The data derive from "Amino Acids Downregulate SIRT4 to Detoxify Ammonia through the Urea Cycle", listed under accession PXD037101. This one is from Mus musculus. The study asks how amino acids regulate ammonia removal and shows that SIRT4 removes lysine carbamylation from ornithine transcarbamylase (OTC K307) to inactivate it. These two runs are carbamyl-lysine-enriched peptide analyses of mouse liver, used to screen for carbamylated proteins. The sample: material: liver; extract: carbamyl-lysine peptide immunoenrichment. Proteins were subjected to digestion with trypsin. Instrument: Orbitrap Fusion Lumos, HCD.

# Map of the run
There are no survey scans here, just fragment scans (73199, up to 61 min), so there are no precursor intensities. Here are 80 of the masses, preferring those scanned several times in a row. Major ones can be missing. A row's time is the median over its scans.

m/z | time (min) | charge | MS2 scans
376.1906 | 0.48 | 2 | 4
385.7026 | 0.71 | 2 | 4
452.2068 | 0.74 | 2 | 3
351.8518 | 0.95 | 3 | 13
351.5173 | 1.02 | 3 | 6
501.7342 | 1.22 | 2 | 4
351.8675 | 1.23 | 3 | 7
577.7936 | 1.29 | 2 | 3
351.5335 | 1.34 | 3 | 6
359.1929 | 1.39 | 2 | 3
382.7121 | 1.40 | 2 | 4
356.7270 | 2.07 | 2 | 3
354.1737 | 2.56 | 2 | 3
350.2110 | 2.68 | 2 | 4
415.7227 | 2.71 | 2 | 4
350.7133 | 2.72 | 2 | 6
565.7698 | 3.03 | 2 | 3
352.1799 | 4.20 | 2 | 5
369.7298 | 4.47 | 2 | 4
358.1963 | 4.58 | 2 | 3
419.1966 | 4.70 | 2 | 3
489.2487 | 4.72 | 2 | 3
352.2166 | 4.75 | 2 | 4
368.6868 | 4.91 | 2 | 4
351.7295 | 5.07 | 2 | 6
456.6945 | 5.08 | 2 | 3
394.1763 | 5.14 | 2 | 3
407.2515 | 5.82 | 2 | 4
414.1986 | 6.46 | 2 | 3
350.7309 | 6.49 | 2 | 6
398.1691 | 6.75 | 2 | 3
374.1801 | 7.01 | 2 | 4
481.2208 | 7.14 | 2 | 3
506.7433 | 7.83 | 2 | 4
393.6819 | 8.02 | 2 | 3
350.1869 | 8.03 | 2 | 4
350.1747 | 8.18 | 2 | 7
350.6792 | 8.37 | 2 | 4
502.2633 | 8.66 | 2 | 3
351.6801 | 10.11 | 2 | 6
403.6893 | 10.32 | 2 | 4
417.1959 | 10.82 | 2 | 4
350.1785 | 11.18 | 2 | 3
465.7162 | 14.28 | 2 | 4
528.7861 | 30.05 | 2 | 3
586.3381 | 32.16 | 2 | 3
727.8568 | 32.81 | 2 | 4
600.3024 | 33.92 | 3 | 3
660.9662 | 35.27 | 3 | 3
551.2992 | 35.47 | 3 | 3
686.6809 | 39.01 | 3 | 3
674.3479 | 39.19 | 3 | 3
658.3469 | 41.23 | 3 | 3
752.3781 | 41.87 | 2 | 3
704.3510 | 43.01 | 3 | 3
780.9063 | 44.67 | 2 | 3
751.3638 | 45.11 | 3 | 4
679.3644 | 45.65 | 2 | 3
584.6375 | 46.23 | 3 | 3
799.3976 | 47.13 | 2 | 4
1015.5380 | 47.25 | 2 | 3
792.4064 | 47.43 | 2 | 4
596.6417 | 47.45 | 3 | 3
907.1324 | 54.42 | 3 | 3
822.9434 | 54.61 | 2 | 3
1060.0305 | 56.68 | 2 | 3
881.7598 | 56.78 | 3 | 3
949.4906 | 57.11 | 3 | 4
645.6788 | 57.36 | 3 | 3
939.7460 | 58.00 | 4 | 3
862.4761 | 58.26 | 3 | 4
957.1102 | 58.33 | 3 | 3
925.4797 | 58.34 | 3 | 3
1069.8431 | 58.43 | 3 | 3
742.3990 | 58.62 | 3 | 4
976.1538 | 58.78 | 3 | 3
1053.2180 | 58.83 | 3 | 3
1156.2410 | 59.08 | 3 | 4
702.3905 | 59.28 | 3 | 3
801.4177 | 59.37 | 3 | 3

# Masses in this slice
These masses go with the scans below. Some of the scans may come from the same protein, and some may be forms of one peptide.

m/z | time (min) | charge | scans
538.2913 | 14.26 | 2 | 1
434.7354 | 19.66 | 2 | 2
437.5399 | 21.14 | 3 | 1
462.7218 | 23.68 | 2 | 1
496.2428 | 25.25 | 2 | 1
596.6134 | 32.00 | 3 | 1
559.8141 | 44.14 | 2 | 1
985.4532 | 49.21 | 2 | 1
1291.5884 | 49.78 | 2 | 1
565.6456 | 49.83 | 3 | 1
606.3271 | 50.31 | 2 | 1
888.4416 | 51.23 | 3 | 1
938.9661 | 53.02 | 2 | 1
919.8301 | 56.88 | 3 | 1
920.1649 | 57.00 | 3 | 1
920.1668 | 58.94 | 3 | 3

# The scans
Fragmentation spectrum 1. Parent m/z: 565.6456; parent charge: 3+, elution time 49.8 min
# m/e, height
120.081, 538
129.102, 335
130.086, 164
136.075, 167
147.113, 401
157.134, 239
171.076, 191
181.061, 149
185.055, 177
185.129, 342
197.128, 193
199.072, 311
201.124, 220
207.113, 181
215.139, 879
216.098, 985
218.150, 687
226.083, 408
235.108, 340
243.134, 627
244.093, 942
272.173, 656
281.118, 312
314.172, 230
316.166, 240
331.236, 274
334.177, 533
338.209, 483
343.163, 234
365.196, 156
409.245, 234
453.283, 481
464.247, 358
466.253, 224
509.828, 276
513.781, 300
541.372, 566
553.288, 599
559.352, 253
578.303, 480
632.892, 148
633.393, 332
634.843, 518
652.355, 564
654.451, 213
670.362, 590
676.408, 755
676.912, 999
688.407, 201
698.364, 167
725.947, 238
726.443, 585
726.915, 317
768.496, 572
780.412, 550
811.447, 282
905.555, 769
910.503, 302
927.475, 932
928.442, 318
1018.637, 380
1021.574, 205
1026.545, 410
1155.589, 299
Matches:
- ELLALEVFQVSH[Carbamidomethyl]PR, 0.90
From: Maleylacetoacetate isomerase (Gstz1, Q9WVL0)
Peak assignments: 927.475: y7+, 215.139: a2+, 272.173: y2+, 243.134: b2+, 553.288: y4+, 670.362: y11++, 652.355: y5+, 780.412: y6+, 120.081: Imm-F, 634.843: y10++, 338.209: b3-H2O+, 578.303: y9++, 1026.545: y8+, 464.247: y7++, 726.915: y12++, 513.781: y8++, 1155.589: y9+, 409.245: b4-H2O+, 314.172: int ALE, 466.253: y3+

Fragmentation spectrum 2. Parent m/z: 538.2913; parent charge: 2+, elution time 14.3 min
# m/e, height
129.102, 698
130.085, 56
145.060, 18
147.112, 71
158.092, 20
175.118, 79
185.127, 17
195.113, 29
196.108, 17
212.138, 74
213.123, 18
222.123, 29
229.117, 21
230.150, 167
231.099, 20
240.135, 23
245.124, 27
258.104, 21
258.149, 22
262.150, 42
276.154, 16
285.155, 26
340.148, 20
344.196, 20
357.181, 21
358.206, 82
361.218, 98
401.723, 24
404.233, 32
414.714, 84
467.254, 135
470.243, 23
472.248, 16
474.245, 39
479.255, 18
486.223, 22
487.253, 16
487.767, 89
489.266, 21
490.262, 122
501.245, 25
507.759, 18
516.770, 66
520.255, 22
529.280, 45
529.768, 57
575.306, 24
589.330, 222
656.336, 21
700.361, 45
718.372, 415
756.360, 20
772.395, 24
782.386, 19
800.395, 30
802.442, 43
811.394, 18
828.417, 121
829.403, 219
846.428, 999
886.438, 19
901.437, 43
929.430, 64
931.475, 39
Matches:
- TKQEVEVSR, 0.99
From: Ubiquitin carboxyl-terminal hydrolase 10 (Usp10, P52479)
Peak assignments: 846.428: y7+, 718.372: y6+, 589.330: y5+, 829.403: y7-NH3+, 230.150: b2+, 490.262: y4+, 828.417: y7-H2O+, 361.218: y3+, 487.767: y8++, 414.714: y7-H2O++, 358.206: b3+, 175.118: y1+, 212.138: b2-H2O+, 700.361: y6-H2O+, 529.280: prec-H2O++, 262.150: y2+, 245.124: y2-NH3+, 229.117: int EV, 158.092: y1-NH3+, 344.196: y3-NH3+, 479.255: y8-NH3++, 213.123: b2-NH3+, 487.253: b4+, 472.248: y4-H2O+

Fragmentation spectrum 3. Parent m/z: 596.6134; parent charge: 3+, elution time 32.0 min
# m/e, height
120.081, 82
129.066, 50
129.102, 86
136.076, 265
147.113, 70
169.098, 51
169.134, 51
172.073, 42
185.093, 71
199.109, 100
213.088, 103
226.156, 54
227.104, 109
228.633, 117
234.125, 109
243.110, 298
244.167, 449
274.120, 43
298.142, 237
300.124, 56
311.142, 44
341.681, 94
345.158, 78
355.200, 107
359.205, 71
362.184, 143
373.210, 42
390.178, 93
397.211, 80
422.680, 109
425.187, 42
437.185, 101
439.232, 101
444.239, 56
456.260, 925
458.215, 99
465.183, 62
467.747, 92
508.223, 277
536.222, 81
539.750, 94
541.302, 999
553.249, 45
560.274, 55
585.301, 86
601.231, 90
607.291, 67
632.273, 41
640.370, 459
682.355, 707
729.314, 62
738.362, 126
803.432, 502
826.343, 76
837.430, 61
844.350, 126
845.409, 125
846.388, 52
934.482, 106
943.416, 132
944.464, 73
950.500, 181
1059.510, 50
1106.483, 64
Matches:
- PDSWDKDVYPEPPSR, 0.99
From: NADH dehydrogenase [ubiquinone] 1 beta subcomplex subunit 10 (Ndufb10, Q9DCS9)
Peak assignments: 456.260: y4+, 682.355: y6+, 136.076: Imm-Y, 943.416: b8+, 844.350: b7+, 845.409: y7+, 228.633: y4++, 422.680: b7++, 213.088: b2+, 439.232: y4-NH3+, 341.681: y6++, 601.231: b5+, 585.301: y5+, 826.343: b7-H2O+, 359.205: y3+, 185.093: a2+, 1106.483: b9+, 729.314: b6+, 300.124: b3+, 1059.510: y9+

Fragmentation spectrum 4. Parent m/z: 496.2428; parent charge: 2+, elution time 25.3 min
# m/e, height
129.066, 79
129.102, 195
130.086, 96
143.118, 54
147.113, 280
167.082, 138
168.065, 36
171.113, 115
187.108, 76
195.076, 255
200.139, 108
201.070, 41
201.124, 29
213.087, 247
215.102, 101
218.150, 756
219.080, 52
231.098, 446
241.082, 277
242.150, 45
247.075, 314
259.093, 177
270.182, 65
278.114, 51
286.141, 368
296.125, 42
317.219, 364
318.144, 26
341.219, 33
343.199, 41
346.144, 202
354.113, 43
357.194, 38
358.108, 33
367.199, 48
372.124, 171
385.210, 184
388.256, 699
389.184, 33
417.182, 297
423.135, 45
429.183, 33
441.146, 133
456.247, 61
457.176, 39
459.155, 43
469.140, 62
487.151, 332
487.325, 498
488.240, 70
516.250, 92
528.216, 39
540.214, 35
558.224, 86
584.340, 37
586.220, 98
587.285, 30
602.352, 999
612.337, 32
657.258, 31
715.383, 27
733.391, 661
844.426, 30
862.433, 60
Matches:
- EEMDVAVAK, 0.99
From: Bifunctional coenzyme A synthase (Coasy, Q9DBL7)
Peak assignments: 602.352: y6+, 218.150: y2+, 388.256: y4+, 733.391: y7+, 487.325: y5+, 231.098: a2+, 286.141: int DVA, 317.219: y3+, 487.151: b4-H2O+, 247.075: int MD, 417.182: int MDVA, 147.113: y1+, 241.082: b2-H2O+, 346.144: int MDV, 129.102: y1-H2O+, 385.210: int DVAV, 259.093: b2+, 372.124: b3-H2O+, 171.113: int VA, 200.139: y2-H2O+, 215.102: int DV, 586.220: b5-H2O+, 130.086: y1-NH3+, 187.108: int DV-CO, 270.182: int VAV, 862.433: y8+, 143.118: int VA-CO, 219.080: int MD-CO, 367.199: y7++, 242.150: int AVA, 584.340: y6-H2O+, 341.219: int VAVA, 657.258: b6-H2O+, 844.426: y8-H2O+, 201.124: y2-NH3+, 715.383: y7-H2O+

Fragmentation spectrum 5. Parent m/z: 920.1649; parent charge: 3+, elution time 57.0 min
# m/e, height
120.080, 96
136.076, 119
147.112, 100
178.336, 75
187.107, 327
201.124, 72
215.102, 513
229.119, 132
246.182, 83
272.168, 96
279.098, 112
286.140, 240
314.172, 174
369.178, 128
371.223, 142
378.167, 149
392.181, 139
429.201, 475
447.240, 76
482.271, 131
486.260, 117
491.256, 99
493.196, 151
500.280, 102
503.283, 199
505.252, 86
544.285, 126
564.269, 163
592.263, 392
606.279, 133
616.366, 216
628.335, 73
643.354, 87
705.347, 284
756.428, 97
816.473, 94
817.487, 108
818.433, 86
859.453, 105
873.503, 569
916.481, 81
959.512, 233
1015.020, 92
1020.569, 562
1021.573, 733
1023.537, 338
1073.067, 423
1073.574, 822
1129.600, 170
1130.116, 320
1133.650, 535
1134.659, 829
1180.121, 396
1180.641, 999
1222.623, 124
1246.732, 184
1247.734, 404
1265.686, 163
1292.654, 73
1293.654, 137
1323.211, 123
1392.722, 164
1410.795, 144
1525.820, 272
Matches:
- IDGITIVQ[Deamidated]SLAIMEYLEETRPIPR, 0.50
- another sequence or form, 0.50
From: Maleylacetoacetate isomerase (Gstz1, Q9WVL0), if the peptide is right
Peak assignments: 1180.641: y20++, 1073.574: y18++, 1130.116: y19++, 286.140: b3+, 959.512: y16++, 1265.686: y22++, 229.119: b2+, 1323.211: y23++, 136.076: Imm-Y, 859.453: y14++, 500.280: b5+, 272.168: y2+, 1015.020: y17-H2O++, 628.335: y10-H2O++, 201.124: a2+

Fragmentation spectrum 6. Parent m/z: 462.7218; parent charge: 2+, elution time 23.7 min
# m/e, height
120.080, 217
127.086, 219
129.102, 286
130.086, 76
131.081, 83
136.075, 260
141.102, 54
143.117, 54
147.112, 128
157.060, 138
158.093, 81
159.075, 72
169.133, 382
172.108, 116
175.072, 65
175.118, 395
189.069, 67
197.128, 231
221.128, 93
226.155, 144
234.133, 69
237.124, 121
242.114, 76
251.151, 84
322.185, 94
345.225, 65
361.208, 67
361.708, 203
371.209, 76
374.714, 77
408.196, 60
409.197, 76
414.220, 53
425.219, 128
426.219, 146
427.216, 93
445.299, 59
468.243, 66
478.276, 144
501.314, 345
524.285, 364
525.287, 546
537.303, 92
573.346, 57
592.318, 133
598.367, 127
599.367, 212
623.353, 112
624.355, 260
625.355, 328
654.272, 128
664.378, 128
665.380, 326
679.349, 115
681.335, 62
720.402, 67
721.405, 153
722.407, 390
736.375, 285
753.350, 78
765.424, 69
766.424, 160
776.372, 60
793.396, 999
Matches:
- MGGSNGVFR, 0.99
From: Steryl-sulfatase (Sts, P50427)
Peak assignments: 793.396: y8+, 175.118: y1+, 736.375: y7+, 120.080: Imm-F, 478.276: y4+, 592.318: y5+, 679.349: y6+, 322.185: y2+, 158.093: y1-NH3+, 189.069: b2+, 776.372: y8-NH3+

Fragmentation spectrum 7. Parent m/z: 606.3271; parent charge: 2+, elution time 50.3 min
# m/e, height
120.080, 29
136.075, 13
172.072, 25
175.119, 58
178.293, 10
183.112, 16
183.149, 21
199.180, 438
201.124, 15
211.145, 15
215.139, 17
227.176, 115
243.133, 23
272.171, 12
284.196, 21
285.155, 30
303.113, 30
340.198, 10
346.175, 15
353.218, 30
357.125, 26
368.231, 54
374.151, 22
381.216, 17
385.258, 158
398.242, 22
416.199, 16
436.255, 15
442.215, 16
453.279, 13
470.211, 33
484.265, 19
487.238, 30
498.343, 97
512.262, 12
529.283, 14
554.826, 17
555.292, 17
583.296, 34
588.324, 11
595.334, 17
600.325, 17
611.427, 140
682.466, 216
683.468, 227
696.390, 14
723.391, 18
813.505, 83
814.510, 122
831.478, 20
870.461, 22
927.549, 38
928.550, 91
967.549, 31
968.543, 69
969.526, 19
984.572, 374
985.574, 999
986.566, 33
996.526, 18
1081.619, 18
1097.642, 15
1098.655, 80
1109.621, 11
Matches:
- LEVFQVSHPR, 0.60
- another sequence or form, 0.40
From: Maleylacetoacetate isomerase (Gstz1, Q9WVL0), if the peptide is right
Peak assignments: 175.119: y1+, 120.080: Imm-F, 243.133: b2+, 870.461: y7+, 969.526: y8+, 723.391: y6+, 595.334: y5+, 215.139: a2+, 272.171: y2+

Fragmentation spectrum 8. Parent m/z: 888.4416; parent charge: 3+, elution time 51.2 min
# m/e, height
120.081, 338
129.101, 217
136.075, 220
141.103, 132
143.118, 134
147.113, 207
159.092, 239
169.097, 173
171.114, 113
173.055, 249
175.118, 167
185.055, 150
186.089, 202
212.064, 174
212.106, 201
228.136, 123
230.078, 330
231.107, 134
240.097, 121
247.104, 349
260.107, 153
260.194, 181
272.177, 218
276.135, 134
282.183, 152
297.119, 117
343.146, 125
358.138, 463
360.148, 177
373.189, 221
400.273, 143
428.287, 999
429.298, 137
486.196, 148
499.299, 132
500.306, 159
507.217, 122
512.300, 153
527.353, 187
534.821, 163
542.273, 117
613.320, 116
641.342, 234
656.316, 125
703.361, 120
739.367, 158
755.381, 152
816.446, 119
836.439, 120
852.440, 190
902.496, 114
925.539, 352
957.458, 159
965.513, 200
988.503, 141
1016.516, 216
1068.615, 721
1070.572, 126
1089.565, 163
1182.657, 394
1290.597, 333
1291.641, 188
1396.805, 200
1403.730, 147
Matches:
- DGGQQFTEEFQTLNPMK[Carbamidomethyl]QVPALK, 0.70
- another sequence or form, 0.30
From: Maleylacetoacetate isomerase (Gstz1, Q9WVL0), if the peptide is right
Peak assignments: 428.287: y4+, 1068.615: y9+, 358.138: b4+, 1182.657: y10+, 120.081: Imm-F, 230.078: b3+, 173.055: b2+, 641.342: int PMK[Carbamidomethyl]QV, 129.101: y1-H2O+, 147.113: y1+, 1396.805: y12+, 965.513: y16++, 527.353: y5+, 260.194: y2+, 212.064: b3-H2O+, 534.821: y9++, 1089.565: y18++, 282.183: int PAL, 486.196: b5+, 343.146: int NPM, 542.273: int PMK[Carbamidomethyl]Q

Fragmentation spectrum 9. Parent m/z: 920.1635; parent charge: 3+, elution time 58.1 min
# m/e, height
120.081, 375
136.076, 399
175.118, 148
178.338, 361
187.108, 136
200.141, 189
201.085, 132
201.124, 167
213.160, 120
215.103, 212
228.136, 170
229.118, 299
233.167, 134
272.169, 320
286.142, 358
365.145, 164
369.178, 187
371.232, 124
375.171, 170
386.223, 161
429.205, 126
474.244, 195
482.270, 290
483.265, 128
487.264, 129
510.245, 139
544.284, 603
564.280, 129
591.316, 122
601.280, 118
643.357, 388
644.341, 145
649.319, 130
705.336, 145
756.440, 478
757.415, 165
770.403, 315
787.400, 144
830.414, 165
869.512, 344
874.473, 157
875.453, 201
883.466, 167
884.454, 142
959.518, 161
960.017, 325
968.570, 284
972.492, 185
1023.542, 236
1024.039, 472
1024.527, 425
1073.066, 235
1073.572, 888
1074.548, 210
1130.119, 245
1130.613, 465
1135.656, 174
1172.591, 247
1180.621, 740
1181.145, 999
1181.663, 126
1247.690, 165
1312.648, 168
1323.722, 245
Matches: no confident match

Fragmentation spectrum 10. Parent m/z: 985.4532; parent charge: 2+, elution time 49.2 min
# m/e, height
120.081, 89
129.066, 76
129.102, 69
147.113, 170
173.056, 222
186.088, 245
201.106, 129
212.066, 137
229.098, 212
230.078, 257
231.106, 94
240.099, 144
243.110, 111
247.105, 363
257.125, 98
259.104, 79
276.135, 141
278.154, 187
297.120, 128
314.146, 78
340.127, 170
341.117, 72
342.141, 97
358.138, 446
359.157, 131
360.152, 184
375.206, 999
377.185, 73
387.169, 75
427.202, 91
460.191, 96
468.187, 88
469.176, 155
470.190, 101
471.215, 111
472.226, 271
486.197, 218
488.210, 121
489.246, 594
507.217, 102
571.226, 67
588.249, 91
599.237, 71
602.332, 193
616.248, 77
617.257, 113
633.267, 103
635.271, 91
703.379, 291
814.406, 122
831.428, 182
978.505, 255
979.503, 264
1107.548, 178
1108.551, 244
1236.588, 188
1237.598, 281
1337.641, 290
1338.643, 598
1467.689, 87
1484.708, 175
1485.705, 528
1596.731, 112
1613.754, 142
Matches:
- DGGQQFTEEFQTLNPMK, 0.99
From: Maleylacetoacetate isomerase (Gstz1, Q9WVL0)
Peak assignments: 375.206: y3+, 489.246: y4+, 358.138: b4+, 703.379: y6+, 1337.641: y11+, 1237.598: y10+ M+1, 472.226: y4-NH3+, 979.503: y8+ M+1, 230.078: b3+, 978.505: y8+, 186.088: int GQ, 1108.551: y9+ M+1, 173.056: b2+, 486.197: b5+, 602.332: y5+, 1236.588: y10+, 278.154: y2+, 831.428: y7+, 1107.548: y9+, 1484.708: y12+, 147.113: y1+, 340.127: b4-H2O+, 469.176: b5-NH3+, 276.135: int QF, 212.066: b3-H2O+, 814.406: y7-NH3+, 243.110: int GGQ, 633.267: b6+, 257.125: int QQ, 120.081: Imm-F, 468.187: b5-H2O+, 1467.689: y12-NH3+, 314.146: int GQQ, 377.185: int QFT, 129.102: y1-H2O+

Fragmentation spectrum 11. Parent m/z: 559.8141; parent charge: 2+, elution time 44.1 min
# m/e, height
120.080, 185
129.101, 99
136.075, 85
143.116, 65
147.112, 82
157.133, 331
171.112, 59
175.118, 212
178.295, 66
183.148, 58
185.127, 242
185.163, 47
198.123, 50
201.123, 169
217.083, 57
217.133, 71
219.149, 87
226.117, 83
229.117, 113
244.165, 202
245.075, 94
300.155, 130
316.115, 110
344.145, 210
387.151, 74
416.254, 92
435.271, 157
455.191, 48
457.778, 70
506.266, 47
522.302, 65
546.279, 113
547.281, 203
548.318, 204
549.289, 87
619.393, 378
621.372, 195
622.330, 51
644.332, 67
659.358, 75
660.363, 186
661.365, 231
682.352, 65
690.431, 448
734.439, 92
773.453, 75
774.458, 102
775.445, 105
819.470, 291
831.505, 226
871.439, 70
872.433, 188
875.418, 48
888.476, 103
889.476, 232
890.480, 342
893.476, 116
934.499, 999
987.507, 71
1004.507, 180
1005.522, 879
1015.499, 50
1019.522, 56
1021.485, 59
Matches:
- LADEAALFLR, 0.99
From: Steryl-sulfatase (Sts, P50427)
Peak assignments: 934.499: y8+, 1005.522: y9+, 690.431: y6+, 619.393: y5+, 157.133: a2+, 819.470: y7+, 185.127: b2+, 175.118: y1+, 120.080: Imm-F, 435.271: y3+, 300.155: b3+, 316.115: int ADE, 245.075: int DE, 387.151: int ADEA, 217.083: int DE-CO

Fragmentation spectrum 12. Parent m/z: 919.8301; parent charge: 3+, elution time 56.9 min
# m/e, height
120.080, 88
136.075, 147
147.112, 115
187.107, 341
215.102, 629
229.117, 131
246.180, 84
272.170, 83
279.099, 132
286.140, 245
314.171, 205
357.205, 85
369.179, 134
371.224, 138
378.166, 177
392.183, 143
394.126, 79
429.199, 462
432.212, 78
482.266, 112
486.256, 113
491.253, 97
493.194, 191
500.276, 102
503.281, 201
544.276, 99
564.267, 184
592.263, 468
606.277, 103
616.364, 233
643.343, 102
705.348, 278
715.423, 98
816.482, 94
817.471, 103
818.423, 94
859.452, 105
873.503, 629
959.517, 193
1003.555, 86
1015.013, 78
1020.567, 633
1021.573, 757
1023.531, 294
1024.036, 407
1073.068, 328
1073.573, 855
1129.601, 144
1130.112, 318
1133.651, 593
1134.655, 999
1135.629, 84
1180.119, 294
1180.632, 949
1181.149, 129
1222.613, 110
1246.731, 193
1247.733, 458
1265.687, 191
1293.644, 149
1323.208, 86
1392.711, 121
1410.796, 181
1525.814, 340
Matches:
- IDGITIVQSLAIMEYLEETRPIPR, 0.90
From: Maleylacetoacetate isomerase (Gstz1, Q9WVL0)
Peak assignments: 1024.036: y17++ M+1, 1073.068: y18++, 1130.112: y19++ M+1, 1180.119: y20++, 1023.531: y17++, 286.140: b3+, 959.517: y16++, 136.075: Imm-Y, 1129.601: y19++, 229.117: b2+, 482.266: b5-H2O+, 859.452: y14++, 500.276: b5+, 272.170: y2+, 1015.013: y17-NH3++

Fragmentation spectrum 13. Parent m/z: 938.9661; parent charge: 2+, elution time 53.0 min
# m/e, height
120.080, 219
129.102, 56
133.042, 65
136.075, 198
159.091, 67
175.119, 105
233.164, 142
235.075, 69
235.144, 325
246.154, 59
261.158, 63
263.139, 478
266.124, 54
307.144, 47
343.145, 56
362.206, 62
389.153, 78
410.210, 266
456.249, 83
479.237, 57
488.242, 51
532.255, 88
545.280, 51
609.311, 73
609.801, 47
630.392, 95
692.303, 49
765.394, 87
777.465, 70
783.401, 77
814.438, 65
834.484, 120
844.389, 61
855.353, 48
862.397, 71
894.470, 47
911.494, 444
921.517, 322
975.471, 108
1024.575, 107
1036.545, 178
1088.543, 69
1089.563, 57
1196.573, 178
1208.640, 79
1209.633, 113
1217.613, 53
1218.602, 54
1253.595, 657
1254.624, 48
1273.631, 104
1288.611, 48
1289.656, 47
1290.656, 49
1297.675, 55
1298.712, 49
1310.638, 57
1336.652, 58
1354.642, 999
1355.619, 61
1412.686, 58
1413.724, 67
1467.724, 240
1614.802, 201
Matches:
- YVFITGC[Carbamidomethyl]DSGFGTLLAR, 0.99
From: Retinol dehydrogenase 16 (Rdh16, O54909)
Peak assignments: 1354.642: y13+, 1253.595: y12+, 263.139: b2+, 235.144: a2+, 921.517: y9+, 410.210: b3+, 1467.724: y14+, 120.080: Imm-F, 1614.802: y15+, 136.075: Imm-Y, 1196.573: y11+, 1036.545: y10+, 233.164: int FI-CO, 834.484: y8+, 175.119: y1+, 630.392: y6+, 777.465: y7+, 133.042: Imm-C(cam), 261.158: int FI, 362.206: int FIT, 246.154: y2+

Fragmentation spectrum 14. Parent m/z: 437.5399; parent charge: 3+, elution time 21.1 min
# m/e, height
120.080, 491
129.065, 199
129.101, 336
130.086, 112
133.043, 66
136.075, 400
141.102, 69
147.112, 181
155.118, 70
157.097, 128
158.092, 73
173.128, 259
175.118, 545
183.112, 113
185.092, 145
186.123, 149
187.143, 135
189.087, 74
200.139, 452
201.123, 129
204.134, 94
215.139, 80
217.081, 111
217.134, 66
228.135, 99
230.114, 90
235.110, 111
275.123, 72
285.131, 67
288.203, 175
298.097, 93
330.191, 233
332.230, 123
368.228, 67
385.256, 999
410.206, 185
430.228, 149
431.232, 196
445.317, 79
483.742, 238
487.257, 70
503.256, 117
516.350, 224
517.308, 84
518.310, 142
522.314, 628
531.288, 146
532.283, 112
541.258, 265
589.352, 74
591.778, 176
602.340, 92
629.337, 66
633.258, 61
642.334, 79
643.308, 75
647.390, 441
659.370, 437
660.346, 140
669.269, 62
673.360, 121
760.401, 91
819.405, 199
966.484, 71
Matches:
- GATDFC[Carbamidomethyl]HHPLR, 0.99
From: Steryl-sulfatase (Sts, P50427)
Peak assignments: 385.256: y3+, 522.314: y4+, 175.118: y1+, 120.080: Imm-F, 659.370: y5+, 541.258: y8++, 483.742: y7++, 330.191: y5++, 129.065: b2+, 819.405: y6+, 410.206: y6++, 591.778: y9++, 288.203: y2+, 217.081: int TD, 298.097: int C[Carbamidomethyl]H, 230.114: b3+, 189.087: int TD-CO, 158.092: y1-NH3+, 275.123: int HH, 966.484: y7+, 368.228: y3-NH3+, 133.043: Imm-C(cam)

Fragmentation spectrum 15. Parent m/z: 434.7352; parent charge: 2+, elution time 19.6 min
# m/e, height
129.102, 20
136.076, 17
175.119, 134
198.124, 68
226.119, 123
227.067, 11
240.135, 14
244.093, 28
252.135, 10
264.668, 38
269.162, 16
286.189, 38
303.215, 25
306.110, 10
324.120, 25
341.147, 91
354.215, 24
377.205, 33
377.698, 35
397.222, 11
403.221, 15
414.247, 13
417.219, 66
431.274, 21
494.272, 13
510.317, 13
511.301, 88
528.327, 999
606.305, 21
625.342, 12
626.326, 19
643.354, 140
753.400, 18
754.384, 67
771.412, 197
Matches:
- PQDPQKR, 0.99
From: Maleylacetoacetate isomerase (Gstz1, Q9WVL0)
Peak assignments: 528.327: y4+, 771.412: y6+, 643.354: y5+, 175.119: y1+, 226.119: b2+, 341.147: b3+, 511.301: y4-NH3+, 198.124: a2+, 754.384: y6-NH3+, 264.668: y4++, 286.189: y2-NH3+, 377.698: y6-NH3++, 377.205: y6-H2O++, 244.093: int QD, 324.120: b3-NH3+, 303.215: y2+, 354.215: int PQK, 431.274: y3+, 626.326: y5-NH3+, 753.400: y6-H2O+, 414.247: y3-NH3+, 510.317: y4-H2O+, 625.342: y5-H2O+

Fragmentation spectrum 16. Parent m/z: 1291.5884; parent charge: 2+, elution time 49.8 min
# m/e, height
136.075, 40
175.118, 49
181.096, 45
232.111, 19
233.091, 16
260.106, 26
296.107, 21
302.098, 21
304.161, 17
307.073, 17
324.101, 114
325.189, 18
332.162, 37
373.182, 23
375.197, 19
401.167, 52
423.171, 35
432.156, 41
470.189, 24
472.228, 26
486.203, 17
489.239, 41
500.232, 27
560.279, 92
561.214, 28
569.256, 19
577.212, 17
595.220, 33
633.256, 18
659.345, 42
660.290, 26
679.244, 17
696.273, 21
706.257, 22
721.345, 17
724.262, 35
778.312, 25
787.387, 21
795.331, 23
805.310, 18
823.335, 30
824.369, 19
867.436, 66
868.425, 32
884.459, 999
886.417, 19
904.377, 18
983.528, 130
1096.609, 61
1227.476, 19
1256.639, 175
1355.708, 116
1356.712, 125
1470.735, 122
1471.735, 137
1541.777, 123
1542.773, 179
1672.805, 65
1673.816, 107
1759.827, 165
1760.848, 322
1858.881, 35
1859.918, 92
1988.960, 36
Matches:
- YC[Carbamidomethyl]VGDEVSMADVC[Carbamidomethyl]LVPQVANAER, 0.99
From: Maleylacetoacetate isomerase (Gstz1, Q9WVL0)
Peak assignments: 884.459: y8+, 1542.773: y14+ M+1, 1256.639: y11+, 1759.827: y16+, 1471.735: y13+ M+1, 983.528: y9+, 1356.712: y12+ M+1, 1541.777: y14+, 1470.735: y13+, 1355.708: y12+, 324.101: b2+, 1673.816: y15+ M+1, 560.279: y5+, 867.436: y8-NH3+, 1672.805: y15+, 1096.609: y10+, 401.167: int VGDE, 175.118: y1+, 659.345: y6+, 432.156: int C[Carbamidomethyl]VGD, 489.239: y4+, 136.075: Imm-Y, 423.171: b3+, 1858.881: y17+, 724.262: b6+, 595.220: b5+, 823.335: b7+, 260.106: int C[Carbamidomethyl]V, 795.331: a7+, 706.257: b6-H2O+, 302.098: int GDE, 296.107: a2+, 375.197: y3+, 1227.476: b11+, 232.111: int C[Carbamidomethyl]V-CO, 805.310: b7-H2O+, 325.189: int VPQ, 577.212: b5-H2O+, 304.161: y2+

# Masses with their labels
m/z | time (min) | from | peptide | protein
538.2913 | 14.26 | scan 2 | TKQEVEVSR | Usp10
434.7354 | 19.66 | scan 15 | PQDPQKR | Gstz1
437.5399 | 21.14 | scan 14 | GATDFC[Carbamidomethyl]HHPLR | Sts
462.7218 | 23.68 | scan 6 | MGGSNGVFR | Sts
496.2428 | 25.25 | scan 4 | EEMDVAVAK | Coasy
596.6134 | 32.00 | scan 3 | PDSWDKDVYPEPPSR | Ndufb10
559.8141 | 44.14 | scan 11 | LADEAALFLR | Sts
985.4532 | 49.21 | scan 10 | DGGQQFTEEFQTLNPMK | Gstz1
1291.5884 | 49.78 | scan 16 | YC[Carbamidomethyl]VGDEVSMADVC[Carbamidomethyl]LVPQVANAER | Gstz1
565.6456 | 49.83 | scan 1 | ELLALEVFQVSH[Carbamidomethyl]PR | Gstz1
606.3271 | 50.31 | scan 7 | LEVFQVSHPR (uncertain) | Gstz1, if the peptide is right
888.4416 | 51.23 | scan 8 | DGGQQFTEEFQTLNPMK[Carbamidomethyl]QVPALK (uncertain) | Gstz1, if the peptide is right
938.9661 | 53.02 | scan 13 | YVFITGC[Carbamidomethyl]DSGFGTLLAR | Rdh16
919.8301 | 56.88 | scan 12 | IDGITIVQSLAIMEYLEETRPIPR | Gstz1
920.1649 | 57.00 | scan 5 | IDGITIVQ[Deamidated]SLAIMEYLEETRPIPR (uncertain) | Gstz1, if the peptide is right
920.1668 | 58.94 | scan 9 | unlabelled | -

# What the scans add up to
- Scans 1, 10, 12, 15 and 16: 5 peptides of Maleylacetoacetate isomerase (Gstz1, Q9WVL0). These scans cover residues 41-57, 64-87, 90-96, 153-175 and 192-205 of its 216 residues. Scans 5, 7 and 8 may belong here too.
- Scans 6, 11 and 14: 3 peptides of Steryl-sulfatase (Sts, P50427). These scans cover residues 151-161, 272-281 and 365-373 of its 624 residues.